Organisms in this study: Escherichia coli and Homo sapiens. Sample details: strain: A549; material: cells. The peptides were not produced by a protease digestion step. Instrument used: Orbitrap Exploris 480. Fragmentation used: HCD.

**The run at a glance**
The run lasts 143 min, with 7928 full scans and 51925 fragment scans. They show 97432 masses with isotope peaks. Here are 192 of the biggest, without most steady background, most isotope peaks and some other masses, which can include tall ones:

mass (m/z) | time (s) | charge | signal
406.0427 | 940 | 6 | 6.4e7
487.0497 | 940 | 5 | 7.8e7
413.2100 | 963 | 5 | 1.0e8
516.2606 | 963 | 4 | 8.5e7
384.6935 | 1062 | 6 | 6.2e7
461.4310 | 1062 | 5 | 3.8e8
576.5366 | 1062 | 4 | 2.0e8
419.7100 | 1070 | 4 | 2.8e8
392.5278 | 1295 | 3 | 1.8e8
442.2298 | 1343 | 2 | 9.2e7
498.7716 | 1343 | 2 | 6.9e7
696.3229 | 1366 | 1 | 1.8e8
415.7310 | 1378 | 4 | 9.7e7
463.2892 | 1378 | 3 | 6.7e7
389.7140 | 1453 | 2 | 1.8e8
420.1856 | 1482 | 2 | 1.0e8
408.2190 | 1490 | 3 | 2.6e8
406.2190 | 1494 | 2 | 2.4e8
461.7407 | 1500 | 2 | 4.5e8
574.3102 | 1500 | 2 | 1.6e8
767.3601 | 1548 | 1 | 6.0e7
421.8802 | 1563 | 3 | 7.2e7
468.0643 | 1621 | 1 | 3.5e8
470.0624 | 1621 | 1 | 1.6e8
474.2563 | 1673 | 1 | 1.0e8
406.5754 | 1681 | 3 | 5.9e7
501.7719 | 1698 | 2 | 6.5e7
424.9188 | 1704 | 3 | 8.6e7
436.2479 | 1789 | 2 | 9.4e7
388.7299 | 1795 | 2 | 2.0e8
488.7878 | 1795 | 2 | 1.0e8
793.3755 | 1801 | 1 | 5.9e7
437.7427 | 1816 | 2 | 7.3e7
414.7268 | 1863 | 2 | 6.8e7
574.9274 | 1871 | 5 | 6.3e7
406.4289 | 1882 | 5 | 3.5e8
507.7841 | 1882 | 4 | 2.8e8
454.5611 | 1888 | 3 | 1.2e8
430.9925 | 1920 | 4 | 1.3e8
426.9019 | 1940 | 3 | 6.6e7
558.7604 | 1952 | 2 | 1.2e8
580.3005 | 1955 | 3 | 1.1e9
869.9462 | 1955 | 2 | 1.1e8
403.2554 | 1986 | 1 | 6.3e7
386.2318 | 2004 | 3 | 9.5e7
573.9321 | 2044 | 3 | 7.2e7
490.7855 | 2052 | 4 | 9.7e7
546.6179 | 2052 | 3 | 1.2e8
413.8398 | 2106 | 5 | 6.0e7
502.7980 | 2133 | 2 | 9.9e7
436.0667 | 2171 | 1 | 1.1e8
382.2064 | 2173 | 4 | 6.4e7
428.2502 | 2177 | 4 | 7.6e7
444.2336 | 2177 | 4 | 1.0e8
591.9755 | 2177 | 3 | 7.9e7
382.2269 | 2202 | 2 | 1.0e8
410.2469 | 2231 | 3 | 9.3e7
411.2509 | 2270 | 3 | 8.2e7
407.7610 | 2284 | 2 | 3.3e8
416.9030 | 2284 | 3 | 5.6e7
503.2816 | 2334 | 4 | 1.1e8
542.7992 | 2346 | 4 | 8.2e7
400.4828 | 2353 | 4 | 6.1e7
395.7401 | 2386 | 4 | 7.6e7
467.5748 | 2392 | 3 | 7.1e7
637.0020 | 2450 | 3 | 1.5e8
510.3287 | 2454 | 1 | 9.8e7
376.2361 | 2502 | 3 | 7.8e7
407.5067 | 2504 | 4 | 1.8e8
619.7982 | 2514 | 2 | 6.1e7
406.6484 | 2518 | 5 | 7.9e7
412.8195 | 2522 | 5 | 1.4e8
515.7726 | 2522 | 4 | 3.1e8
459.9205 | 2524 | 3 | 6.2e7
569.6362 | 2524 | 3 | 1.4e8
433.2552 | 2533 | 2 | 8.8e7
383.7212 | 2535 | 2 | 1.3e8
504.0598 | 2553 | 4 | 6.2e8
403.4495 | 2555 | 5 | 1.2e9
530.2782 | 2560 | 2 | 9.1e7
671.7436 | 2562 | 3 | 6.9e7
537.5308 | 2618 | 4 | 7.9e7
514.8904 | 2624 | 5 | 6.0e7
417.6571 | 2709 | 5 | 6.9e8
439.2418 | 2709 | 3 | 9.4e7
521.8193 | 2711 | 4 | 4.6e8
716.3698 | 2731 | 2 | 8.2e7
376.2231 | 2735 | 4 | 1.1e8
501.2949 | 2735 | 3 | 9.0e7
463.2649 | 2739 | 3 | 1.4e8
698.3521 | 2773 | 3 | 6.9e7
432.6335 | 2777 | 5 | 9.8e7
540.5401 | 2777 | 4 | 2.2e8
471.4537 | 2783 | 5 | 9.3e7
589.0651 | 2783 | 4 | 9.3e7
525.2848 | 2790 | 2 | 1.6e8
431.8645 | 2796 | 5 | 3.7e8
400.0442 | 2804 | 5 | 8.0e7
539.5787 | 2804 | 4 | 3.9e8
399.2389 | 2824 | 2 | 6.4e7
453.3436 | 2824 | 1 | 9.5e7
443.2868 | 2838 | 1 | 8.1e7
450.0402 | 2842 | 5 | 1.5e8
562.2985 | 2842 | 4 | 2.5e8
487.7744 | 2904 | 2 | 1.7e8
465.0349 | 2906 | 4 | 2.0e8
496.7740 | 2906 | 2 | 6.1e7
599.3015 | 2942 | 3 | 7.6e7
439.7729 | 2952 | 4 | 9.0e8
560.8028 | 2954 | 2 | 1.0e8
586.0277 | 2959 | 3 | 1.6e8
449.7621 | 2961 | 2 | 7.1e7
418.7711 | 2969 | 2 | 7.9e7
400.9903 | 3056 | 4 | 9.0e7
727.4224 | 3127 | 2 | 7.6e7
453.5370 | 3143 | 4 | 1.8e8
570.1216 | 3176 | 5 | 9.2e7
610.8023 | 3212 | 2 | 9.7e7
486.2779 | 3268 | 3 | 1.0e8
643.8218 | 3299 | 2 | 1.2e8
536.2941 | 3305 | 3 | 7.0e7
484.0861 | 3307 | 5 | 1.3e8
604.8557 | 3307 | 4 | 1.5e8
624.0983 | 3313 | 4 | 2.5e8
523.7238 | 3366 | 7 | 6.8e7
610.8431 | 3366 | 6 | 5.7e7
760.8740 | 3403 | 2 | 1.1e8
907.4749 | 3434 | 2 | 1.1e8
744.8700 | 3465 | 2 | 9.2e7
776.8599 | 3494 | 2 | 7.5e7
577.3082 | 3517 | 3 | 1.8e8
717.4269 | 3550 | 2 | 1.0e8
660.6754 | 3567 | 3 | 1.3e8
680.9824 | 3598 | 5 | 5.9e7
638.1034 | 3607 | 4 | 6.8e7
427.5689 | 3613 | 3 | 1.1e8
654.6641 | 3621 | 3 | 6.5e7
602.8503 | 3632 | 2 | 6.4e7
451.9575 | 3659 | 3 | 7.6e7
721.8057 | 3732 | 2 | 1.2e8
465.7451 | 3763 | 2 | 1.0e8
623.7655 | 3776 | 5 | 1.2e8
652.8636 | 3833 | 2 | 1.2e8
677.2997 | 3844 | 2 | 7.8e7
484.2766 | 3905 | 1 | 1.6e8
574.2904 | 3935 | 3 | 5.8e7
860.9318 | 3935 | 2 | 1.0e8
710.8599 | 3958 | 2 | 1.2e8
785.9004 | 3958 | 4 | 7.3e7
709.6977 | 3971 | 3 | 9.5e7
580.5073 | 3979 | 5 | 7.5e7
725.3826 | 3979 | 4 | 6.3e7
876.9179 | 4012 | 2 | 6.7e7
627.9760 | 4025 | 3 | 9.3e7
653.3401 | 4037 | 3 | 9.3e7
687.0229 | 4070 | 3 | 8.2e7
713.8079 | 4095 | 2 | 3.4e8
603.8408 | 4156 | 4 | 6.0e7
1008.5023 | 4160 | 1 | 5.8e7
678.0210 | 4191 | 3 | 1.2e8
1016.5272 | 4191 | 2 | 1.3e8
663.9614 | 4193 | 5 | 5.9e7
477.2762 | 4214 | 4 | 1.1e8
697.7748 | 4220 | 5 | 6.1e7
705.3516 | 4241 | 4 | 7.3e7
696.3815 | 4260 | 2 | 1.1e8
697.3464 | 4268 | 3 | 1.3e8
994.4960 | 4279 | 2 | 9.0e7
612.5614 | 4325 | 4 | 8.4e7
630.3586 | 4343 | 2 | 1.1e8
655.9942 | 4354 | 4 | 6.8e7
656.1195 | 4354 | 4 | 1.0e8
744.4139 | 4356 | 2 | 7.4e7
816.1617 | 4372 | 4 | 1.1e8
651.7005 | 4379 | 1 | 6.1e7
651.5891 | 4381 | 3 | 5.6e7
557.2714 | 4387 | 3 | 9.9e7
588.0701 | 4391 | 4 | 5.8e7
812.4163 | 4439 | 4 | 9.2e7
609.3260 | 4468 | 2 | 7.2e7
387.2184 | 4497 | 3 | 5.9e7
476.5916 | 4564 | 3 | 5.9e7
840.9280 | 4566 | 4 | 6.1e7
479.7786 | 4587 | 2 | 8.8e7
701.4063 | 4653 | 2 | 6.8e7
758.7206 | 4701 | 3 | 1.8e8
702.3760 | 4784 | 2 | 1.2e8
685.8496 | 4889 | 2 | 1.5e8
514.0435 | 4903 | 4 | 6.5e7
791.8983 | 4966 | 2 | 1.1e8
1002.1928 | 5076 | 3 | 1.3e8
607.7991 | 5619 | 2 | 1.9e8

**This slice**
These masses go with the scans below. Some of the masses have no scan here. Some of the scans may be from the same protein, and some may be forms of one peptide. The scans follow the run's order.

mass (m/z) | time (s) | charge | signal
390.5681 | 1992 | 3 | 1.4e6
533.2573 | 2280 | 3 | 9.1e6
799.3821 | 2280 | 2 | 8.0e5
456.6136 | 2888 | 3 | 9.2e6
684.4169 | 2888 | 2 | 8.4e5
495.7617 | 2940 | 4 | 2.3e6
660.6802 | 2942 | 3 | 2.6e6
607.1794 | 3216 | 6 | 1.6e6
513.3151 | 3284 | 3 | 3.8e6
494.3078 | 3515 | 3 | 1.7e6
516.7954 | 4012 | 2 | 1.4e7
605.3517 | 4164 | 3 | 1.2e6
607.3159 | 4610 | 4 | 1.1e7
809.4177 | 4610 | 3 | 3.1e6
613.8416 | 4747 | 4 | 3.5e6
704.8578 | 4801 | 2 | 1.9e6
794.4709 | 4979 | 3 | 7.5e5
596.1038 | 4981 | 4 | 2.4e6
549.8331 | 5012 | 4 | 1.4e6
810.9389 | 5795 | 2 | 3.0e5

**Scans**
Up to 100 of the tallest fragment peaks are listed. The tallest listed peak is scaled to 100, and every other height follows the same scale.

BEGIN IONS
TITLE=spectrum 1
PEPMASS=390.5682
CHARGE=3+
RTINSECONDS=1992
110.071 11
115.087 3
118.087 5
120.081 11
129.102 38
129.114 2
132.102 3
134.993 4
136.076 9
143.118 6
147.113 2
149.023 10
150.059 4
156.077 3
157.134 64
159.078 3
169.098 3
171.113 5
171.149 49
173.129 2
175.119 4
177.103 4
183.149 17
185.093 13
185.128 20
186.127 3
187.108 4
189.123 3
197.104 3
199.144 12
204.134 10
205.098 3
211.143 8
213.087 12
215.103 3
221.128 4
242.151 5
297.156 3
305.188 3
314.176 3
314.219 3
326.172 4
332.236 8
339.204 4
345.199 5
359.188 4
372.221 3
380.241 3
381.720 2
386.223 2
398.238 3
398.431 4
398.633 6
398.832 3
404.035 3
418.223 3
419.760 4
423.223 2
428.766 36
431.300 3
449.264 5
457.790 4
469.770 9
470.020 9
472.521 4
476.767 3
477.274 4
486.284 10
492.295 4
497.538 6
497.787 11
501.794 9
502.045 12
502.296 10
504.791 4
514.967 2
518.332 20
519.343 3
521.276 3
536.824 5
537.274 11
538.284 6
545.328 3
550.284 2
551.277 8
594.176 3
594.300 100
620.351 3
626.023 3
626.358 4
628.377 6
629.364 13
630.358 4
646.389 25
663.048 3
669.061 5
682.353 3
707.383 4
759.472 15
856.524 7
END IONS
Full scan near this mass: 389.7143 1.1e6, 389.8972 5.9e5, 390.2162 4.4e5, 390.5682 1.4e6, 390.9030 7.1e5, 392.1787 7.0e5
Fragment assignments: 147.11: y1 +K, 204.13: y2 +G, 431.30: y4 +VK, 518.33: y5 +S, 646.39: y6 +Q, 759.47: y7 +I, 380.24: y7 2+, 856.52: y8 +P, 428.77: y8 2+, 486.28: y9 2+ +D, 199.14: b2 +VV, 314.18: b3 +D, 129.10: y1-H2O, 187.11: y2-NH3, 314.22: y3-H2O, 628.38: y6-H2O, 629.36: y6-NH3, 419.76: y8-H2O 2+, 477.27: y9-H2O 2+, 171.15: a2, 326.17: int. DPI, 339.20: int. PIQ, 372.22: int. SVKG
Top hit: VVDPIQSVKGK
Probability: 99%
Could also be: none
Protein: 26S proteasome non-ATPase regulatory subunit 14 (PSMD14, O00487)

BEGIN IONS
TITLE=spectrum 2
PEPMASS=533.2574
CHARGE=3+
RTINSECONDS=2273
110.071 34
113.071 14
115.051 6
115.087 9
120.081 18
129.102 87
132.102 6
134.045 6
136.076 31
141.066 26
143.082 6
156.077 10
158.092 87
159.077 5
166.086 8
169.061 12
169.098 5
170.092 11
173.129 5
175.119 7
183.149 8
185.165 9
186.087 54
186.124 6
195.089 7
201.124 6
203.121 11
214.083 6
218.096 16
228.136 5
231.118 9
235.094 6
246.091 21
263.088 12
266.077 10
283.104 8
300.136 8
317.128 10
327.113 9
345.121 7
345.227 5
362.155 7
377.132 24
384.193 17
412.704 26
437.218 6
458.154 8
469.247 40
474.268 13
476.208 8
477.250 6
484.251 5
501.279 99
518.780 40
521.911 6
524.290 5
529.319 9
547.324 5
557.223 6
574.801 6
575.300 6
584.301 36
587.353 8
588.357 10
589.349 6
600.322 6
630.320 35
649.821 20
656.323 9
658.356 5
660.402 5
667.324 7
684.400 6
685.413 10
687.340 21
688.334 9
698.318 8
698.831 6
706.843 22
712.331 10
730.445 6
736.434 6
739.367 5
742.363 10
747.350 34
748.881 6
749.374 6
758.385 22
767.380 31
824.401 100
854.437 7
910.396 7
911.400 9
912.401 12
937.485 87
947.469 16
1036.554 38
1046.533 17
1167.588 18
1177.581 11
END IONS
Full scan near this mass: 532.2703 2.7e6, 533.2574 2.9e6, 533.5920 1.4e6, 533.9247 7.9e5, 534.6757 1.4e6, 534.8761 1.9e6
Fragment assignments: 501.28: y4, 630.32: y5 +E, 767.38: y6 +H, 384.19: y6 2+, 824.40: y7 +G, 412.70: y7 2+, 937.49: y8 +L, 469.25: y8 2+, 1036.55: y9 +V, 518.78: y9 2+, 1167.59: y10 +M, 584.30: y10 2+, 649.82: y11 2+ +M, 706.84: y12 2+ +N, 742.36: y13 2+ +A, 186.09: b2 +NA, 484.25: y4-NH3, 749.37: y6-H2O, 575.30: y10-H2O 2+, 169.06: b2-NH3, 283.10: b3-NH3, 476.21: b9-NH3 2+, 158.09: a2, 195.09: int. GH, 203.12: int. MV-CO, 218.10: int. NM-CO, 231.12: int. MV, 235.09: int. MM-CO, 246.09: int. NM, 263.09: int. MM, 317.13: int. ANM, 362.16: int. MMV, 377.13: int. NMM, 110.07: imm H
Top hit: NANMMVLGHEPRQT
Probability: 99%
Could also be: none
Protein: 26S proteasome non-ATPase regulatory subunit 14 (PSMD14, O00487)

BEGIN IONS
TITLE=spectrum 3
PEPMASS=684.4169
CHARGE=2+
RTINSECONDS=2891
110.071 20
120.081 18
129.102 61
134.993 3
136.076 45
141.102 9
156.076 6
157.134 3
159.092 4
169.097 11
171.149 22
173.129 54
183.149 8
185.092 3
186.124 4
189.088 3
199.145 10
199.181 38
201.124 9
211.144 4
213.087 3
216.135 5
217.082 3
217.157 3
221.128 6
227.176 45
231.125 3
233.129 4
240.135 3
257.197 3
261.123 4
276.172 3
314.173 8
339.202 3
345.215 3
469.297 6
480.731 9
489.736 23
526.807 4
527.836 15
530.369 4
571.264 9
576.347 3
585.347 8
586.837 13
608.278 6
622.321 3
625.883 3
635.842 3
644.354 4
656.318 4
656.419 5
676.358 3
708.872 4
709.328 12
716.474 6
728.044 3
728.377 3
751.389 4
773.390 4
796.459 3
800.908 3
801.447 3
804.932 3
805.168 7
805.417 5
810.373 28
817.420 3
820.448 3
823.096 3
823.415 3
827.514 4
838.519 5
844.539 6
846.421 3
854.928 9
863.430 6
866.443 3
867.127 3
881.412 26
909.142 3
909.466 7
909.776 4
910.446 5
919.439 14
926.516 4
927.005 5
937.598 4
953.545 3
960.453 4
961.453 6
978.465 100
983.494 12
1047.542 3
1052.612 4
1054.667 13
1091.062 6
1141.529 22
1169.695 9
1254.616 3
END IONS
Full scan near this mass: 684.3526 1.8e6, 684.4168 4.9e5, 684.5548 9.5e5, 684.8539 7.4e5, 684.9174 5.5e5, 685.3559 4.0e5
Against scan 1, the neutral mass is about 198.14 Da heavier. Shared peaks include that scan's b2 and b3. Shifted by that mass, divided by the ion's charge: that scan's y5 to 716.47 (y7 here), y6 to 844.54 (y8 here), y8 to 1054.67 (y10 here), y8 2+ to 527.84 (y10 2+ here), y9 2+ to 585.35 (y11 2+ here).
Fragment assignments: 217.16: y2 +VV, 530.37: y5 +KGK, 716.47: y7 +SV, 844.54: y8 +Q, 1054.67: y10 +PI, 527.84: y10 2+, 1169.70: y11 +D, 585.35: y11 2+, 199.15: b2 +VV, 314.17: b3 +D, 576.35: b11 2+, 625.88: b12 2+ +V, 827.51: y8-NH3, 820.45: b8-H2O, 171.15: a2
Top hit: VVDPIQSVKGKVV
Probability: 90%
Could also be: none
Protein: 26S proteasome non-ATPase regulatory subunit 14 (PSMD14, O00487)

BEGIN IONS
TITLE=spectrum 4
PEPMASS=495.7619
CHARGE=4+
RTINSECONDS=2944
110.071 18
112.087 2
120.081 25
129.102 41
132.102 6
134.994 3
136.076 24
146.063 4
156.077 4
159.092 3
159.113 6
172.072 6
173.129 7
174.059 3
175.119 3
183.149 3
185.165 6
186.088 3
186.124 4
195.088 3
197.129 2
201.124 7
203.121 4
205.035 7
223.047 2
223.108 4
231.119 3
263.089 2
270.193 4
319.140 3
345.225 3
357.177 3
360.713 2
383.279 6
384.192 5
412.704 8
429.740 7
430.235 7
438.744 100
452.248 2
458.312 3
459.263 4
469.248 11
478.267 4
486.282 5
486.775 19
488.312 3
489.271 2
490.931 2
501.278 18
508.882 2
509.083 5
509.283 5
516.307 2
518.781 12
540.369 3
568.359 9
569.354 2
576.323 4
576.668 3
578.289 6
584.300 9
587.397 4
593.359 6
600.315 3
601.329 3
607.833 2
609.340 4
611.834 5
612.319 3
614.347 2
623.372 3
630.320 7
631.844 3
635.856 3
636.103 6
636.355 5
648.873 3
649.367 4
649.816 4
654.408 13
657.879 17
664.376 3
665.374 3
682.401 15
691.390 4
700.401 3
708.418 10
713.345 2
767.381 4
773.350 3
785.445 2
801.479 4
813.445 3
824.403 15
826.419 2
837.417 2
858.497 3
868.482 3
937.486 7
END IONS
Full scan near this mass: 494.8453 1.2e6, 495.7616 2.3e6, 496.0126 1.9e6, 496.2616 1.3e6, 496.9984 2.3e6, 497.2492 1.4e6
Compared with scan 2, this peptide measures about 382.27 Da heavier. The peaks in common include that scan's y6 2+, y7, y7 2+, y8, y8 2+, y9 2+, y10 2+ and y11 2+. Shifted by that mass: scan 2's b2 to 568.36 (b5 here).
Fragment assignments: 501.28: y4, 630.32: y5 +E, 767.38: y6 +H, 384.19: y6 2+, 824.40: y7 +G, 412.70: y7 2+, 937.49: y8 +L, 469.25: y8 2+, 518.78: y9 2+ +V, 584.30: y10 2+ +M, 649.82: y11 2+ +M, 270.19: b2 +RL, 383.28: b3 +I, 568.36: b5 +NA, 682.40: b6 +N, 813.45: b7 +M, 665.37: b6-NH3, 654.41: a6, 785.45: a7, 110.07: imm H, 112.09: imm R-NH3
Top hit: RLINANMMVLGHEPRQT
Probability: 99%
Could also be: none
Protein: 26S proteasome non-ATPase regulatory subunit 14 (PSMD14, O00487)

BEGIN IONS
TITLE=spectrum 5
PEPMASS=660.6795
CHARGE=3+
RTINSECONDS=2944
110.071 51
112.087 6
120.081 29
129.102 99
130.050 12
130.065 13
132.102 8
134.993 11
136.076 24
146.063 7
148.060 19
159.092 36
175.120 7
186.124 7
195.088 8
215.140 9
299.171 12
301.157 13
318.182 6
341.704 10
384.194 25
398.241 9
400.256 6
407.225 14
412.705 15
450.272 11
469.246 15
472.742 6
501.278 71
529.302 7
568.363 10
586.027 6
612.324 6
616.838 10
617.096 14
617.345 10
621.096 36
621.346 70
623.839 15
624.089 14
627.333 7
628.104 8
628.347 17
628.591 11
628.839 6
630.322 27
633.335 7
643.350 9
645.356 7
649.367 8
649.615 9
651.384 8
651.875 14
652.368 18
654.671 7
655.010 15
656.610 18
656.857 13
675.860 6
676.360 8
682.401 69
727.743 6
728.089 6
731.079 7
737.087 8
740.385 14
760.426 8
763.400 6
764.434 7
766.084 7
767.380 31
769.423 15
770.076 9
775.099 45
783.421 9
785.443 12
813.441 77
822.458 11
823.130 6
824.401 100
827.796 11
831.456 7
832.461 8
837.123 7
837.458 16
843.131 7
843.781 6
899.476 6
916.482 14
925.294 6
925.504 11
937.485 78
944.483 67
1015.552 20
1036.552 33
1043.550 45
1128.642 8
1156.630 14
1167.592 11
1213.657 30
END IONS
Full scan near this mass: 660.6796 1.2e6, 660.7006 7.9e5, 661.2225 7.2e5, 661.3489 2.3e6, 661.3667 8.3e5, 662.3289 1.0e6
Same neutral mass as scan 4, in a different charge state and at about the same time. Shared peaks include that scan's y4, y5, y6, y6 2+, y7, y7 2+, y8 and y8 2+.
Fragment assignments: 501.28: y4, 630.32: y5 +E, 767.38: y6 +H, 384.19: y6 2+, 824.40: y7 +G, 412.71: y7 2+, 937.49: y8 +L, 469.25: y8 2+, 1036.55: y9 +V, 1167.59: y10 +M, 568.36: b5, 682.40: b6 +N, 341.70: b6 2+, 813.44: b7 +M, 407.23: b7 2+, 944.48: b8 +M, 472.74: b8 2+, 1043.55: b9 +V, 1156.63: b10 +L, 1213.66: b11 +G, 675.86: b12 2+ +H, 740.39: b13 2+ +E, 785.44: a7, 916.48: a8, 1015.55: a9, 1128.64: a10, 654.67: prec-H2O 3+, 655.01: prec-NH3 3+, 195.09: int. GH, 299.17: int. INA, 110.07: imm H, 112.09: imm R-NH3, 676.36: b12 2+ isotope
Top hit: RLINANMMVLGHEPRQT
Probability: 99%
Could also be: none
Protein: 26S proteasome non-ATPase regulatory subunit 14 (PSMD14, O00487)

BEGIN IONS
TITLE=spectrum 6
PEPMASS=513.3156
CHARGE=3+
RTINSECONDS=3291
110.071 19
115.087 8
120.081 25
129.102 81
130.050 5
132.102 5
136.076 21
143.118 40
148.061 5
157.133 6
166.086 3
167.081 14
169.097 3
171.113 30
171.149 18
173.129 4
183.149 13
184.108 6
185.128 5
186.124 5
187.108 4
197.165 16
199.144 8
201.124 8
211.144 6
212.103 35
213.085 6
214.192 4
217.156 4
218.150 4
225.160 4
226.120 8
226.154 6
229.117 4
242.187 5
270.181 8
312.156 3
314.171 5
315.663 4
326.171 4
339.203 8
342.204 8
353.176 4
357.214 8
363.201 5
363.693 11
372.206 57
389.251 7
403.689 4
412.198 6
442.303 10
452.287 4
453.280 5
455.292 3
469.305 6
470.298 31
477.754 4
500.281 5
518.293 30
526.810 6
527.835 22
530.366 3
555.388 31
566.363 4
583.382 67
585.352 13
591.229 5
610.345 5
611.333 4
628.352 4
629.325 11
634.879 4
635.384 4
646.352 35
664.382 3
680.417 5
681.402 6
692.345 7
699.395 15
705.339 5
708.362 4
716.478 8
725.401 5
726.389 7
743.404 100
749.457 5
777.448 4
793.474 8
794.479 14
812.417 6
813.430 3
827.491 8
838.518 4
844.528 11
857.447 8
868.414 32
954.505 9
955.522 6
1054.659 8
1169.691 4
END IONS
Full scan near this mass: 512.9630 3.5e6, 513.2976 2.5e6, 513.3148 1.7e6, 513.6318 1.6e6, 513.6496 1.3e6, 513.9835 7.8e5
Against scan 3, the neutral mass is about 170.11 Da heavier. The peaks in common include that scan's y2, y5, y8, y10, y10 2+, y11 and y11 2+.
Fragment assignments: 217.16: y2 +VV, 173.13: y3 2+ +K, 530.37: y5 +KG, 844.53: y8 +QSV, 1054.66: y10 +PI, 527.84: y10 2+, 1169.69: y11 +D, 585.35: y11 2+, 634.88: y12 2+ +V, 171.11: b2 +AV, 270.18: b3 +V, 199.14: y2-H2O, 827.49: y8-NH3, 470.30: y9-H2O 2+, 143.12: a2, 242.19: a3, 635.38: y12 2+ isotope
Top hit: AVVVDPIQSVKGKVV
Probability: 99%
Could also be: none
Protein: 26S proteasome non-ATPase regulatory subunit 14 (PSMD14, O00487)
Probably mixed in: KIDIIPNPQERTL, 3+, precursor 512.96. Ions: 132.10: y1, 357.21: b3, 389.25: y3, 518.29: y4, 583.38: b5, 646.35: y5, 743.40: y6, 794.48: b7, 857.45: y7, 954.51: y8

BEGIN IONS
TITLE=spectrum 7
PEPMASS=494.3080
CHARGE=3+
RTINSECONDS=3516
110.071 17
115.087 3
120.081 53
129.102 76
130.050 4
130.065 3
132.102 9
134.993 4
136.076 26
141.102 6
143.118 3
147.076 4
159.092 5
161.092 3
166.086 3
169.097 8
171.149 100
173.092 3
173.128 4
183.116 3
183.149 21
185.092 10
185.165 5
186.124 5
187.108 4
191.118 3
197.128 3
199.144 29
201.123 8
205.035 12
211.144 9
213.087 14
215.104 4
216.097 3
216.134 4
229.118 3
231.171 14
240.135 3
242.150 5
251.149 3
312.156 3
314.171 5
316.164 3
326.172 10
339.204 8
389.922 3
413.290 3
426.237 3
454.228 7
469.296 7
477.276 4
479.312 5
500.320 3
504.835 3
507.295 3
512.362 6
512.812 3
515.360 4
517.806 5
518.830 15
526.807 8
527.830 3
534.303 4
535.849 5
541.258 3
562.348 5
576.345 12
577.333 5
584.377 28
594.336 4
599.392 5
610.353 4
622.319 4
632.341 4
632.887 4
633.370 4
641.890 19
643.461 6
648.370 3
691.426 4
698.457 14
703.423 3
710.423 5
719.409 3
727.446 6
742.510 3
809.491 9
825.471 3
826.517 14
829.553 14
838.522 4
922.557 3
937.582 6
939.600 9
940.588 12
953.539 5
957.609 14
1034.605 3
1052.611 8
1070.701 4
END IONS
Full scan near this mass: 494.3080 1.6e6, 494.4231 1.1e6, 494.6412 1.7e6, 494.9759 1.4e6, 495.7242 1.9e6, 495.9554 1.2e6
Relative to scan 3, the neutral mass is about 113.08 Da heavier. Recurring here: that scan's b2, b3 and b11 2+. Shifted by that mass, divided by the ion's charge: that scan's y7 to 829.55 (y8 here), y8 to 957.61 (y9 here), y10 2+ to 584.38 (y11 2+ here), y11 2+ to 641.89 (y12 2+ here).
Fragment assignments: 132.10: y1 +I, 231.17: y2 +V, 515.36: y5 +GKV, 742.51: y7 +VK, 829.55: y8 +S, 957.61: y9 +Q, 479.31: y9 2+, 1070.70: y10 +I, 535.85: y10 2+, 584.38: y11 2+ +P, 389.92: y11 3+, 641.89: y12 2+ +D, 691.43: y13 2+ +V, 199.14: b2 +VV, 314.17: b3 +D, 576.35: b11 2+, 939.60: y9-H2O, 940.59: y9-NH3, 632.89: y12-H2O 2+, 633.37: y12-NH3 2+, 171.15: a2, 312.16: int. VDP, 326.17: int. DPI, 339.20: int. PIQ, 413.29: int. VKGK, 426.24: int. PIQS, 454.23: int. DPIQ
Top hit: VVDPIQSVKGKVVI
Probability: 99%
Could also be: none
Protein: 26S proteasome non-ATPase regulatory subunit 14 (PSMD14, O00487)

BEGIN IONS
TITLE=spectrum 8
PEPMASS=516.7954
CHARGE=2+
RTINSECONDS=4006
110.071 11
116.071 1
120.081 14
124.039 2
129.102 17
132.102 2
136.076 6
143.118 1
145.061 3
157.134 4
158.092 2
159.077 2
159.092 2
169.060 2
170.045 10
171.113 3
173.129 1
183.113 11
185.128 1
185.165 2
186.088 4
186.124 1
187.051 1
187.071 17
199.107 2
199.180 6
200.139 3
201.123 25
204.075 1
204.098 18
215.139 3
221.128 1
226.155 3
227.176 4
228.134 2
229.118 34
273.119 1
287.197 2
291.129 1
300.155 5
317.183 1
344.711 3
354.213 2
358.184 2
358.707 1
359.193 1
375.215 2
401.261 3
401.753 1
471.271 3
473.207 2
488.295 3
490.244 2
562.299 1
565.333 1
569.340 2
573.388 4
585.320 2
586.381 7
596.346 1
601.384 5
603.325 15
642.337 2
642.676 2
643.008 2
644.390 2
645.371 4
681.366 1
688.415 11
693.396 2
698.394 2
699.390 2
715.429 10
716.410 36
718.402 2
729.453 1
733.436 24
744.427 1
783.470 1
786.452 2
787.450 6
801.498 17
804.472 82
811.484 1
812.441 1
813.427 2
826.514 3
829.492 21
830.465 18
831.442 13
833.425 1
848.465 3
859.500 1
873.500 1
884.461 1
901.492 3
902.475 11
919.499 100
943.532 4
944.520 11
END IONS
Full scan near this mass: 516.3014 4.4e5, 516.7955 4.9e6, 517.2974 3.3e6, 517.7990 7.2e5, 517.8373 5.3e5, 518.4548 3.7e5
Fragment assignments: 204.10: y2 +NA, 317.18: y3 +I, 733.44: y6 +FRL, 804.47: y7 +A, 919.50: y8 +D, 229.12: b2 +ID, 300.16: b3 +A, 603.33: b5 +FR, 716.41: b6 +L, 358.71: b6 2+, 829.49: b7 +I, 943.53: b8 +N, 186.09: y2-H2O, 187.07: y2-NH3, 569.34: y5-NH3, 787.45: y7-NH3, 901.49: y8-H2O, 902.48: y8-NH3, 698.39: b6-H2O, 811.48: b7-H2O, 201.12: a2, 688.42: a6, 801.50: a7, 199.18: int. LI-CO, 200.14: int. IN-CO, 227.18: int. LI, 228.13: int. IN, 375.22: int. AFR, 488.30: int. AFRL, 490.24: int. DAFR, 120.08: imm F
Top hit: IDAFRLINA
Probability: 99%
Could also be: none
Protein: 26S proteasome non-ATPase regulatory subunit 14 (PSMD14, O00487)

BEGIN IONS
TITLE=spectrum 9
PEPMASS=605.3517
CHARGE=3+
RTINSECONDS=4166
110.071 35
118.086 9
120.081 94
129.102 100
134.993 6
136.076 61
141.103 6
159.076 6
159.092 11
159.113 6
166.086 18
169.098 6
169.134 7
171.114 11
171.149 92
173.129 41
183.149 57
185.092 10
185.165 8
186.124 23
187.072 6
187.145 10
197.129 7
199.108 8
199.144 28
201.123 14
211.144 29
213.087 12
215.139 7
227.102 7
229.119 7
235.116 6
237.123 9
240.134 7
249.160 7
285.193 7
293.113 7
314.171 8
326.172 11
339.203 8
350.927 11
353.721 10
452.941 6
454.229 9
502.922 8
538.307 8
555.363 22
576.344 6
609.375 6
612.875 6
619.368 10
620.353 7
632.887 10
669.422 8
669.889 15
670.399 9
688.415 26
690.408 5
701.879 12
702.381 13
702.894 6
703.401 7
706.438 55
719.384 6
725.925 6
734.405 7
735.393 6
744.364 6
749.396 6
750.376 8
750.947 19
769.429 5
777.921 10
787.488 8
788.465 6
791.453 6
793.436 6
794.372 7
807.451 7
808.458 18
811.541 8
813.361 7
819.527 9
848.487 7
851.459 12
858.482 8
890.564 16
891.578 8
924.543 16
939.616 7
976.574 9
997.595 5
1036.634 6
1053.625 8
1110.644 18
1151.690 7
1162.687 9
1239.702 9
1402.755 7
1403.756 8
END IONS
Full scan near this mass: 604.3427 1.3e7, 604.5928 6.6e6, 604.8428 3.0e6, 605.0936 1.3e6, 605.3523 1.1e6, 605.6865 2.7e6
Relative to scan 7, the neutral mass is about 333.13 Da heavier. The peaks in common include that scan's b2, b3 and b11 2+. Moved by the same mass, divided by the ion's charge: that scan's y5 to 848.49 (y8 here), y8 to 1162.69 (y11 here), y11 2+ to 750.95 (y14 2+ here), y12 2+ to 808.46 (y15 2+ here).
Fragment assignments: 166.09: y1 +F, 237.12: y2 +A, 848.49: y8, 976.57: y9 +K, 1162.69: y11 +SV, 750.95: y14 2+ +PIQ, 808.46: y15 2+ +D, 199.14: b2 +VV, 314.17: b3 +D, 1151.69: b11, 576.34: b11 2+, 171.15: a2, 285.19: int. VKG, 326.17: int. DPI, 339.20: int. PIQ, 454.23: int. DPIQ, 120.08: imm F
Top hit: VVDPIQSVKGKVVIDAF
Probability: 99%
Could also be: none
Protein: 26S proteasome non-ATPase regulatory subunit 14 (PSMD14, O00487)

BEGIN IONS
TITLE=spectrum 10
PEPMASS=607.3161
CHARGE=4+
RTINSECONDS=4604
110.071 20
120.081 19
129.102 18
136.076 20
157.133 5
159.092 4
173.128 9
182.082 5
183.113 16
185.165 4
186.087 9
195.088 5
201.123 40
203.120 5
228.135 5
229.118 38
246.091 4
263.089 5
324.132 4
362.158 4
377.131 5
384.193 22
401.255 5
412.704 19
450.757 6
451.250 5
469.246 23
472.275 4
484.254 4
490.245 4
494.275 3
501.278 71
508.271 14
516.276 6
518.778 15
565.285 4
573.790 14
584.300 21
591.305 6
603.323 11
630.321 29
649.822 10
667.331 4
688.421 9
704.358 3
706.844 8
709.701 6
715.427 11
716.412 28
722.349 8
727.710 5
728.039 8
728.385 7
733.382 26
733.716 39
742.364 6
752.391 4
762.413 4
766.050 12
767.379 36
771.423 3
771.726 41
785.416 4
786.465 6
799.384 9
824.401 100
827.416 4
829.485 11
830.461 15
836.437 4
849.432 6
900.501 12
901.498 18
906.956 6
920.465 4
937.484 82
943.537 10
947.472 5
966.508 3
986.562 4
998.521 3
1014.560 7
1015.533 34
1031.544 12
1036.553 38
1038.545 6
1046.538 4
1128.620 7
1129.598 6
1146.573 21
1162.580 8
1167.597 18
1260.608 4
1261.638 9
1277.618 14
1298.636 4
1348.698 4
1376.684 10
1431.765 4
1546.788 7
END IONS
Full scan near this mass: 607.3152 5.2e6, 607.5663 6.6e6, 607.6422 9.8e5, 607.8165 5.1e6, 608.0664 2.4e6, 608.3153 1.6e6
Relative to scan 4, this peptide measures about 446.22 Da heavier. Shared peaks include scan 4's y6 2+, y7, y7 2+, y8, y8 2+, y9 2+, y10 2+ and y11 2+. Moved by the same mass: scan 4's b2 to 716.41 (b6 here), b3 to 829.49 (b7 here), b6 to 1128.62 (b10 here).
Fragment assignments: 501.28: y4, 630.32: y5 +E, 767.38: y6 +H, 384.19: y6 2+, 824.40: y7 +G, 412.70: y7 2+, 937.48: y8 +L, 469.25: y8 2+, 1036.55: y9 +V, 518.78: y9 2+, 1167.60: y10 +M, 584.30: y10 2+, 1298.64: y11 +M, 649.82: y11 2+, 706.84: y12 2+ +N, 742.36: y13 2+ +A, 799.38: y14 2+ +N, 709.70: y18 3+, 733.38: y19 3+ +A, 771.73: y20 3+ +D, 229.12: b2 +ID, 603.32: b5 +AFR, 716.41: b6 +L, 829.49: b7 +I, 943.54: b8 +N, 472.28: b8 2+, 1128.62: b10 +AN, 484.25: y4-NH3, 920.47: y8-NH3, 201.12: a2, 186.09: int. NA, 195.09: int. GH, 228.14: int. IN, 246.09: int. NM, 263.09: int. MM, 324.13: int. GHE, 362.16: int. MMV, 377.13: int. NMM, 110.07: imm H, 120.08: imm F, 733.72: y19 3+ isotope
Top hit: IDAFRLINANMMVLGHEPRQT
Probability: 99%
Could also be: none
Protein: 26S proteasome non-ATPase regulatory subunit 14 (PSMD14, O00487)

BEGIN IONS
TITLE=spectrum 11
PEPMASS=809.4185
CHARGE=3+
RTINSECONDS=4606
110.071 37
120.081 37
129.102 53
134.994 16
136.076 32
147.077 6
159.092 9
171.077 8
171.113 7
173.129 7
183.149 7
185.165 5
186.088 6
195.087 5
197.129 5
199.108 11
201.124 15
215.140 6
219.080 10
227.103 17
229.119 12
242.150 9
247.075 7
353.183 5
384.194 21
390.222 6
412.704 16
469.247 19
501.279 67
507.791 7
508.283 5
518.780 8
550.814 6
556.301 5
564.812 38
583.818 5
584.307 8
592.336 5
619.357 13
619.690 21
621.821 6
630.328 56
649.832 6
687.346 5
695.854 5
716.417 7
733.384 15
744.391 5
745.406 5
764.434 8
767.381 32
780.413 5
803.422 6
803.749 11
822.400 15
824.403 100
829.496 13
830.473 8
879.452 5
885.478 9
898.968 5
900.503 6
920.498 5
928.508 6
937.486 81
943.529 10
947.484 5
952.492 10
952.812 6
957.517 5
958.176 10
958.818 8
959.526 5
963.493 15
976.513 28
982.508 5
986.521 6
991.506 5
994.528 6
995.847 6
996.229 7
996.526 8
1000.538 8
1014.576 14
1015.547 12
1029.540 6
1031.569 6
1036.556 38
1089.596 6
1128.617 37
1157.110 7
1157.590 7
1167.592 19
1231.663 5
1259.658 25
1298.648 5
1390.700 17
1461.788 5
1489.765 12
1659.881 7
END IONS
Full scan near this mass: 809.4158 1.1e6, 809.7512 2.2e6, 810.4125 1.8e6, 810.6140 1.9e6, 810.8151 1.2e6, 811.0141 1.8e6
The same neutral mass as scan 10, at another charge and at about the same time. The peaks in common include that scan's y8, y8 2+, y9, y9 2+, y10, y10 2+, y11 and y19 3+.
Fragment assignments: 501.28: y4, 630.33: y5 +E, 767.38: y6 +H, 384.19: y6 2+, 824.40: y7 +G, 412.70: y7 2+, 937.49: y8 +L, 469.25: y8 2+, 1036.56: y9 +V, 518.78: y9 2+, 1167.59: y10 +M, 584.31: y10 2+, 1298.65: y11 +M, 733.38: y19 3+, 229.12: b2 +ID, 716.42: b6, 829.50: b7 +I, 943.53: b8 +N, 1014.58: b9 +A, 507.79: b9 2+, 1128.62: b10 +N, 564.81: b10 2+, 1259.66: b11 +M, 1390.70: b12 +M, 695.85: b12 2+, 1489.77: b13 +V, 1659.88: b15 +LG, 898.97: b16 2+ +H, 963.49: b17 2+ +E, 556.30: b10-NH3 2+, 621.82: b11-NH3 2+, 687.35: b12-NH3 2+, 201.12: a2, 1231.66: a11, 803.42: prec-H2O 3+, 803.75: prec-NH3 3+, 171.11: int. LG, 186.09: int. NA, 195.09: int. GH, 199.11: int. EP-CO, 227.10: int. EP, 110.07: imm H, 120.08: imm F
Top hit: IDAFRLINANMMVLGHEPRQT
Probability: 99%
Could also be: none
Protein: 26S proteasome non-ATPase regulatory subunit 14 (PSMD14, O00487)

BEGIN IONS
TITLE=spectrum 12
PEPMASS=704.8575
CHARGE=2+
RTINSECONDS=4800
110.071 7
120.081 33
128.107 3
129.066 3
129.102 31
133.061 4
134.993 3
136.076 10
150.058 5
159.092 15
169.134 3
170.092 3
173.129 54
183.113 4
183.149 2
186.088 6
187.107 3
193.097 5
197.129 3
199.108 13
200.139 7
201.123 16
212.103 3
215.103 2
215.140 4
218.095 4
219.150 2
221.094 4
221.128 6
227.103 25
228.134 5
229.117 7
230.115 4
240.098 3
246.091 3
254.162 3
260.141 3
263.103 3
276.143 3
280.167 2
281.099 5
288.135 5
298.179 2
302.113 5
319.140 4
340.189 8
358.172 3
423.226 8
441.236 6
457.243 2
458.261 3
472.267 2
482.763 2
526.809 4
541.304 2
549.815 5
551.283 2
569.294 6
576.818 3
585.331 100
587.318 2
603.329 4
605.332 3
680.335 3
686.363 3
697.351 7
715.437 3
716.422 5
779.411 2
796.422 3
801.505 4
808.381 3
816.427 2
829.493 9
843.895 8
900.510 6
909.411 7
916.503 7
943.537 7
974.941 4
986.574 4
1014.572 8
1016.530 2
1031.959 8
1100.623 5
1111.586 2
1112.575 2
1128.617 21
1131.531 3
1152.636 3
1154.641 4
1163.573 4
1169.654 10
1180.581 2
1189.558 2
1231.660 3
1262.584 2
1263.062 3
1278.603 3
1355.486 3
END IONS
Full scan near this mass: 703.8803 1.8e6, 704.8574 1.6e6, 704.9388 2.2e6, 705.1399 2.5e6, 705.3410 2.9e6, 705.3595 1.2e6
Relative to scan 8, the neutral mass is about 376.12 Da heavier. Shared peaks include scan 8's b2, b5, b7 and b8.
Fragment assignments: 150.06: y1 +M, 281.10: y2 +M, 229.12: b2 +ID, 603.33: b5 +AFR, 829.49: b7 +LI, 943.54: b8 +N, 472.27: b8 2+, 1014.57: b9 +A, 1128.62: b10 +N, 1163.57: y10-NH3, 1278.60: y11-NH3, 1111.59: b10-NH3, 201.12: a2, 986.57: a9, 1100.62: a10, 120.08: imm F
Top hit: IDAFRLINANMM
Probability: 99%
Could also be: none
Protein: 26S proteasome non-ATPase regulatory subunit 14 (PSMD14, O00487)

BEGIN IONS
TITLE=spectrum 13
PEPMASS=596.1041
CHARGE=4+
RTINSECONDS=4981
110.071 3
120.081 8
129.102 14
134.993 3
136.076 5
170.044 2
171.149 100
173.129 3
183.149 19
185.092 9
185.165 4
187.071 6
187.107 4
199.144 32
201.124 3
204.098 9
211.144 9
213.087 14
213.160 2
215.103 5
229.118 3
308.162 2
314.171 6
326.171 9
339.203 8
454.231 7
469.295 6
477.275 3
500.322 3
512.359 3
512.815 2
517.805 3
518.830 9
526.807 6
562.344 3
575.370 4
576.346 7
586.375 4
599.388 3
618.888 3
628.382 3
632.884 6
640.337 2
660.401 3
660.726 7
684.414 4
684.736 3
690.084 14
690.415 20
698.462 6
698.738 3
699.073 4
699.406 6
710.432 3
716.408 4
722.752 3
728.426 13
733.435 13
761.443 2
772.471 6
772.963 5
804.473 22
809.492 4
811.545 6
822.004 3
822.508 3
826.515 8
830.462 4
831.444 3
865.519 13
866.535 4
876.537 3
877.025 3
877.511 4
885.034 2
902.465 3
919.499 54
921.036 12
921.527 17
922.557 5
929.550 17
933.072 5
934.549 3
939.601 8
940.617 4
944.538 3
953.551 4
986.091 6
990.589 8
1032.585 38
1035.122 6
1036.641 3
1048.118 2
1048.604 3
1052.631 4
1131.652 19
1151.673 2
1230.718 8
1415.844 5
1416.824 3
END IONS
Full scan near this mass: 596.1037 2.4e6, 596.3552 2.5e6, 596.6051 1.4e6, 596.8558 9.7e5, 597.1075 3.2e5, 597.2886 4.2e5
Compared with scan 9, this peptide measures about 567.35 Da heavier. The peaks in common include that scan's b2, b3, b11 and b11 2+. Moved by the same mass: that scan's y1 to 733.44 (y6 here), y2 to 804.47 (y7 here), y8 to 1415.84 (y13 here).
Fragment assignments: 204.10: y2 +NA, 733.44: y6, 804.47: y7 +A, 919.50: y8 +D, 1032.59: y9 +I, 1131.65: y10 +V, 1230.72: y11 +V, 1415.84: y13 +GK, 772.47: y14 2+ +K, 822.00: y15 2+ +V, 865.52: y16 2+ +S, 929.55: y17 2+ +Q, 986.09: y18 2+ +I, 690.08: y19 3+ +P, 728.43: y20 3+ +D, 761.44: y21 3+ +V, 199.14: b2 +VV, 314.17: b3 +D, 1151.67: b11, 576.35: b11 2+, 187.07: y2-NH3, 716.41: y6-NH3, 921.04: y17-NH3 2+, 171.15: a2, 183.15: int. PI-CO, 185.09: int. DP-CO, 185.17: int. VI-CO, 187.11: int. SV, 201.12: int. ID-CO, 211.14: int. PI, 213.09: int. DP, 213.16: int. VI, 215.10: int. VD, 229.12: int. ID, 326.17: int. DPI, 339.20: int. PIQ, 454.23: int. DPIQ, 120.08: imm F, 690.42: y19 3+ isotope, 822.51: y15 2+ isotope
Top hit: VVDPIQSVKGKVVIDAFRLINA
Probability: 99%
Could also be: none
Protein: 26S proteasome non-ATPase regulatory subunit 14 (PSMD14, O00487)

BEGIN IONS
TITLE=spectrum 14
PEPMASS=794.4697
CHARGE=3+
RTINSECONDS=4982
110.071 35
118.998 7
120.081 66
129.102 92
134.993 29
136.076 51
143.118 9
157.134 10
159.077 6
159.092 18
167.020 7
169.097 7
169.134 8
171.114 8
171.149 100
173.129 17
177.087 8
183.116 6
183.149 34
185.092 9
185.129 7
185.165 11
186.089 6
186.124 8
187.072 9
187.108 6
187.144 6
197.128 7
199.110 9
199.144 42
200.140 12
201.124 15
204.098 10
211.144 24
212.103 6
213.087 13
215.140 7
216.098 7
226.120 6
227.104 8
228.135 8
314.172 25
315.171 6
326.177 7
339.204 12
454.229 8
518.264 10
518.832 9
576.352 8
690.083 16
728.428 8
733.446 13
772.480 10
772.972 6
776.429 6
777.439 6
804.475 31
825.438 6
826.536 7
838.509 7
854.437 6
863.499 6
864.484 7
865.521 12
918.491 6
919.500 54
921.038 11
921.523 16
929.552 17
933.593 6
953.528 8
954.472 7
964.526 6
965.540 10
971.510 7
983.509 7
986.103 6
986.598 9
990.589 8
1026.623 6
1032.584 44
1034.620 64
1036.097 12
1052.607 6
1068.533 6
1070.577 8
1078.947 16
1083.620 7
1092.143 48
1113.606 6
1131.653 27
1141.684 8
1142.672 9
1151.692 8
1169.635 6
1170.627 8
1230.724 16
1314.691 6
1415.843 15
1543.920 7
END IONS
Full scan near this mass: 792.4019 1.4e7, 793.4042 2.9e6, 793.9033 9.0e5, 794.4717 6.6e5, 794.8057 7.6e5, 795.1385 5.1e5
The same neutral mass as scan 13, in a different charge state and at about the same time. Recurring here: that scan's y11, y13, y14 2+, y16 2+, y17 2+, y18 2+, y19 3+ and y20 3+.
Fragment assignments: 204.10: y2 +NA, 733.45: y6, 804.48: y7 +A, 919.50: y8 +D, 1032.58: y9 +I, 1131.65: y10 +V, 1230.72: y11 +V, 1415.84: y13 +GK, 1543.92: y14 +K, 772.48: y14 2+, 865.52: y16 2+ +SV, 929.55: y17 2+ +Q, 986.10: y18 2+ +I, 1034.62: y19 2+ +P, 690.08: y19 3+, 1092.14: y20 2+ +D, 728.43: y20 3+, 1141.68: y21 2+ +V, 199.14: b2 +VV, 314.17: b3 +D, 1151.69: b11, 576.35: b11 2+, 186.09: y2-H2O, 187.07: y2-NH3, 921.04: y17-NH3 2+, 1083.62: y20-NH3 2+, 171.15: a2, 169.10: int. SV-H2O, 183.15: int. PI-CO, 185.09: int. DP-CO, 186.12: int. KG, 187.11: int. SV, 200.14: int. IN-CO, 211.14: int. PI, 213.09: int. DP, 216.10: int. QS, 228.14: int. IN, 339.20: int. PIQ, 454.23: int. DPIQ, 120.08: imm F, 986.60: y18 2+ isotope
Top hit: VVDPIQSVKGKVVIDAFRLINA
Probability: 99%
Could also be: none
Protein: 26S proteasome non-ATPase regulatory subunit 14 (PSMD14, O00487)

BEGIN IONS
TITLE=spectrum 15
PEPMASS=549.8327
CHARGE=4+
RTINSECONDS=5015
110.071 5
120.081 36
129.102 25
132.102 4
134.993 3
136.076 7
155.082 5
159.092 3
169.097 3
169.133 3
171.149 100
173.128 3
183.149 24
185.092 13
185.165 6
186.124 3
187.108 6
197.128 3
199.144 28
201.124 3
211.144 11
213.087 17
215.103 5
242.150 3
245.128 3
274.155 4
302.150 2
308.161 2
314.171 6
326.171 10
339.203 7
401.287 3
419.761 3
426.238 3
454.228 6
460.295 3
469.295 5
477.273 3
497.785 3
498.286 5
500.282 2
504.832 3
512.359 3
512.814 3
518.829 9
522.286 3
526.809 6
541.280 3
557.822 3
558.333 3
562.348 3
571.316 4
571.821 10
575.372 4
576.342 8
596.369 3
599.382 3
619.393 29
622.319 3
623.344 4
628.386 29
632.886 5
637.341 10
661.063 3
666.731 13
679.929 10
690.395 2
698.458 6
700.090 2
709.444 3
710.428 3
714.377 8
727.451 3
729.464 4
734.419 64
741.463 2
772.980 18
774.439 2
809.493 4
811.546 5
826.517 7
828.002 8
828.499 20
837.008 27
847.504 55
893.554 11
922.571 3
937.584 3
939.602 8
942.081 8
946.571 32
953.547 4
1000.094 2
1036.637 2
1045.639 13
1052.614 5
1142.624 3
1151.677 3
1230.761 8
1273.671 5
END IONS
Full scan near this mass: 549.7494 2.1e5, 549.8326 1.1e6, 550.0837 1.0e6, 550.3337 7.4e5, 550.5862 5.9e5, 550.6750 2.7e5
Compared with scan 14, this peptide measures about 185.09 Da lighter. Recurring here: that scan's b2, b3, b11 and b11 2+. Shifted by that mass: that scan's y7 to 619.39 (y5 here), y8 to 734.42 (y6 here), y9 to 847.50 (y7 here), y10 to 946.57 (y8 here), y11 to 1045.64 (y9 here).
Fragment assignments: 132.10: y1 +I, 401.29: y3 +RL, 619.39: y5 +AF, 734.42: y6 +D, 847.50: y7 +I, 946.57: y8 +V, 1045.64: y9 +V, 1230.76: y11 +GK, 679.93: y12 2+ +K, 729.46: y13 2+ +V, 772.98: y14 2+ +S, 837.01: y15 2+ +Q, 893.55: y16 2+ +I, 942.08: y17 2+ +P, 628.39: y17 3+, 666.73: y18 3+ +D, 199.14: b2 +VV, 314.17: b3 +D, 1151.68: b11, 576.34: b11 2+, 828.00: y15-H2O 2+, 828.50: y15-NH3 2+, 171.15: a2, 169.10: int. SV-H2O, 183.15: int. PI-CO, 185.09: int. DP-CO, 186.12: int. KG, 187.11: int. SV, 211.14: int. PI, 213.09: int. DP, 215.10: int. VD, 242.15: int. IQ, 326.17: int. DPI, 339.20: int. PIQ, 426.24: int. PIQS, 454.23: int. DPIQ, 120.08: imm F
Top hit: VVDPIQSVKGKVVIDAFRLI
Probability: 99%
Could also be: none
Protein: 26S proteasome non-ATPase regulatory subunit 14 (PSMD14, O00487)

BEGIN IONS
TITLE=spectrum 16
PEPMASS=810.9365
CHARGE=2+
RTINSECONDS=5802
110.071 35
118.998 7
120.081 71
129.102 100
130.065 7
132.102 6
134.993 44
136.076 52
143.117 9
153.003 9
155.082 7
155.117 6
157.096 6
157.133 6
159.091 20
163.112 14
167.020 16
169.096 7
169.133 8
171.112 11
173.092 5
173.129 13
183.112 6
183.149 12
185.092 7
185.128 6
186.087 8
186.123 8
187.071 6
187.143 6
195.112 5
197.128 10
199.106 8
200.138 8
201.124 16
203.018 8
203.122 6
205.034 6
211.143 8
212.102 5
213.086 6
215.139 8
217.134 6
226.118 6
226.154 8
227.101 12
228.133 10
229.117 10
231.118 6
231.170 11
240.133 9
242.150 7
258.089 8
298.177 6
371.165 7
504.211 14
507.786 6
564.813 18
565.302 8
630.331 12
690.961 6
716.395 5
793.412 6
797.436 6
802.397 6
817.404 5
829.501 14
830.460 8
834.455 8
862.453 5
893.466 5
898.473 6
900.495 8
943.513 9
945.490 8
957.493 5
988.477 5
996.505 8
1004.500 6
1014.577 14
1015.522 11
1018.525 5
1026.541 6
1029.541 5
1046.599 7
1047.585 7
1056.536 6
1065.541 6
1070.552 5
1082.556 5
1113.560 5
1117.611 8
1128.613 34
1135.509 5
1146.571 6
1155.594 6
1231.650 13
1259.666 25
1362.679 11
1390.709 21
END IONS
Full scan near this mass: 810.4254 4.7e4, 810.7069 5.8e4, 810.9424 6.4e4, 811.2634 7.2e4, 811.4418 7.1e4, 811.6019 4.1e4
Relative to scan 12, this peptide measures about 212.16 Da heavier. The peaks in common include that scan's b2, b7, b9 and b10.
Fragment assignments: 132.10: y1 +L, 231.17: y2 +V, 1018.53: y9, 229.12: b2 +ID, 716.40: b6, 829.50: b7 +I, 1014.58: b9 +NA, 507.79: b9 2+, 1128.61: b10 +N, 564.81: b10 2+, 1259.67: b11 +M, 630.33: b11 2+, 1390.71: b12 +M, 201.12: a2, 120.08: imm F
Top hit: IDAFRLINANMMVL
Probability: 95%
Could also be: none
Protein: 26S proteasome non-ATPase regulatory subunit 14 (PSMD14, O00487)

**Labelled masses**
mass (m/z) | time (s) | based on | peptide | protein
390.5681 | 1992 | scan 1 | VVDPIQSVKGK | PSMD14
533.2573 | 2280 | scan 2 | NANMMVLGHEPRQT | PSMD14
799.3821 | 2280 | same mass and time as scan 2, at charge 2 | NANMMVLGHEPRQT | PSMD14
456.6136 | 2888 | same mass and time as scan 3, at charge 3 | VVDPIQSVKGKVV | PSMD14
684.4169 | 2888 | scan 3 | VVDPIQSVKGKVV | PSMD14
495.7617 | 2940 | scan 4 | RLINANMMVLGHEPRQT | PSMD14
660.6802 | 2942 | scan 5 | RLINANMMVLGHEPRQT | PSMD14
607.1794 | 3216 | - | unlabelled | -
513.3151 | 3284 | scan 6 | AVVVDPIQSVKGKVV | PSMD14
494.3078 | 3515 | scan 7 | VVDPIQSVKGKVVI | PSMD14
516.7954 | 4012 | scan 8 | IDAFRLINA | PSMD14
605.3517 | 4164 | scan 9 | VVDPIQSVKGKVVIDAF | PSMD14
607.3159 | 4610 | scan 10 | IDAFRLINANMMVLGHEPRQT | PSMD14
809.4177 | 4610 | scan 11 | IDAFRLINANMMVLGHEPRQT | PSMD14
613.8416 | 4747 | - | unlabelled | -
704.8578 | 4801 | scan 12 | IDAFRLINANMM | PSMD14
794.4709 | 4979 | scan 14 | VVDPIQSVKGKVVIDAFRLINA | PSMD14
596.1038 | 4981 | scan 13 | VVDPIQSVKGKVVIDAFRLINA | PSMD14
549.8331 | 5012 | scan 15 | VVDPIQSVKGKVVIDAFRLI | PSMD14
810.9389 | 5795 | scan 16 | IDAFRLINANMMVL | PSMD14

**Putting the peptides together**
- Scans 1, 2, 3, 4, 5, 6, 7, 8, 9, 10, 11, 12, 13, 14, 15 and 16: 13 peptides of 26S proteasome non-ATPase regulatory subunit 14 (PSMD14, O00487). These scans cover residues 142-177 of its 310 residues.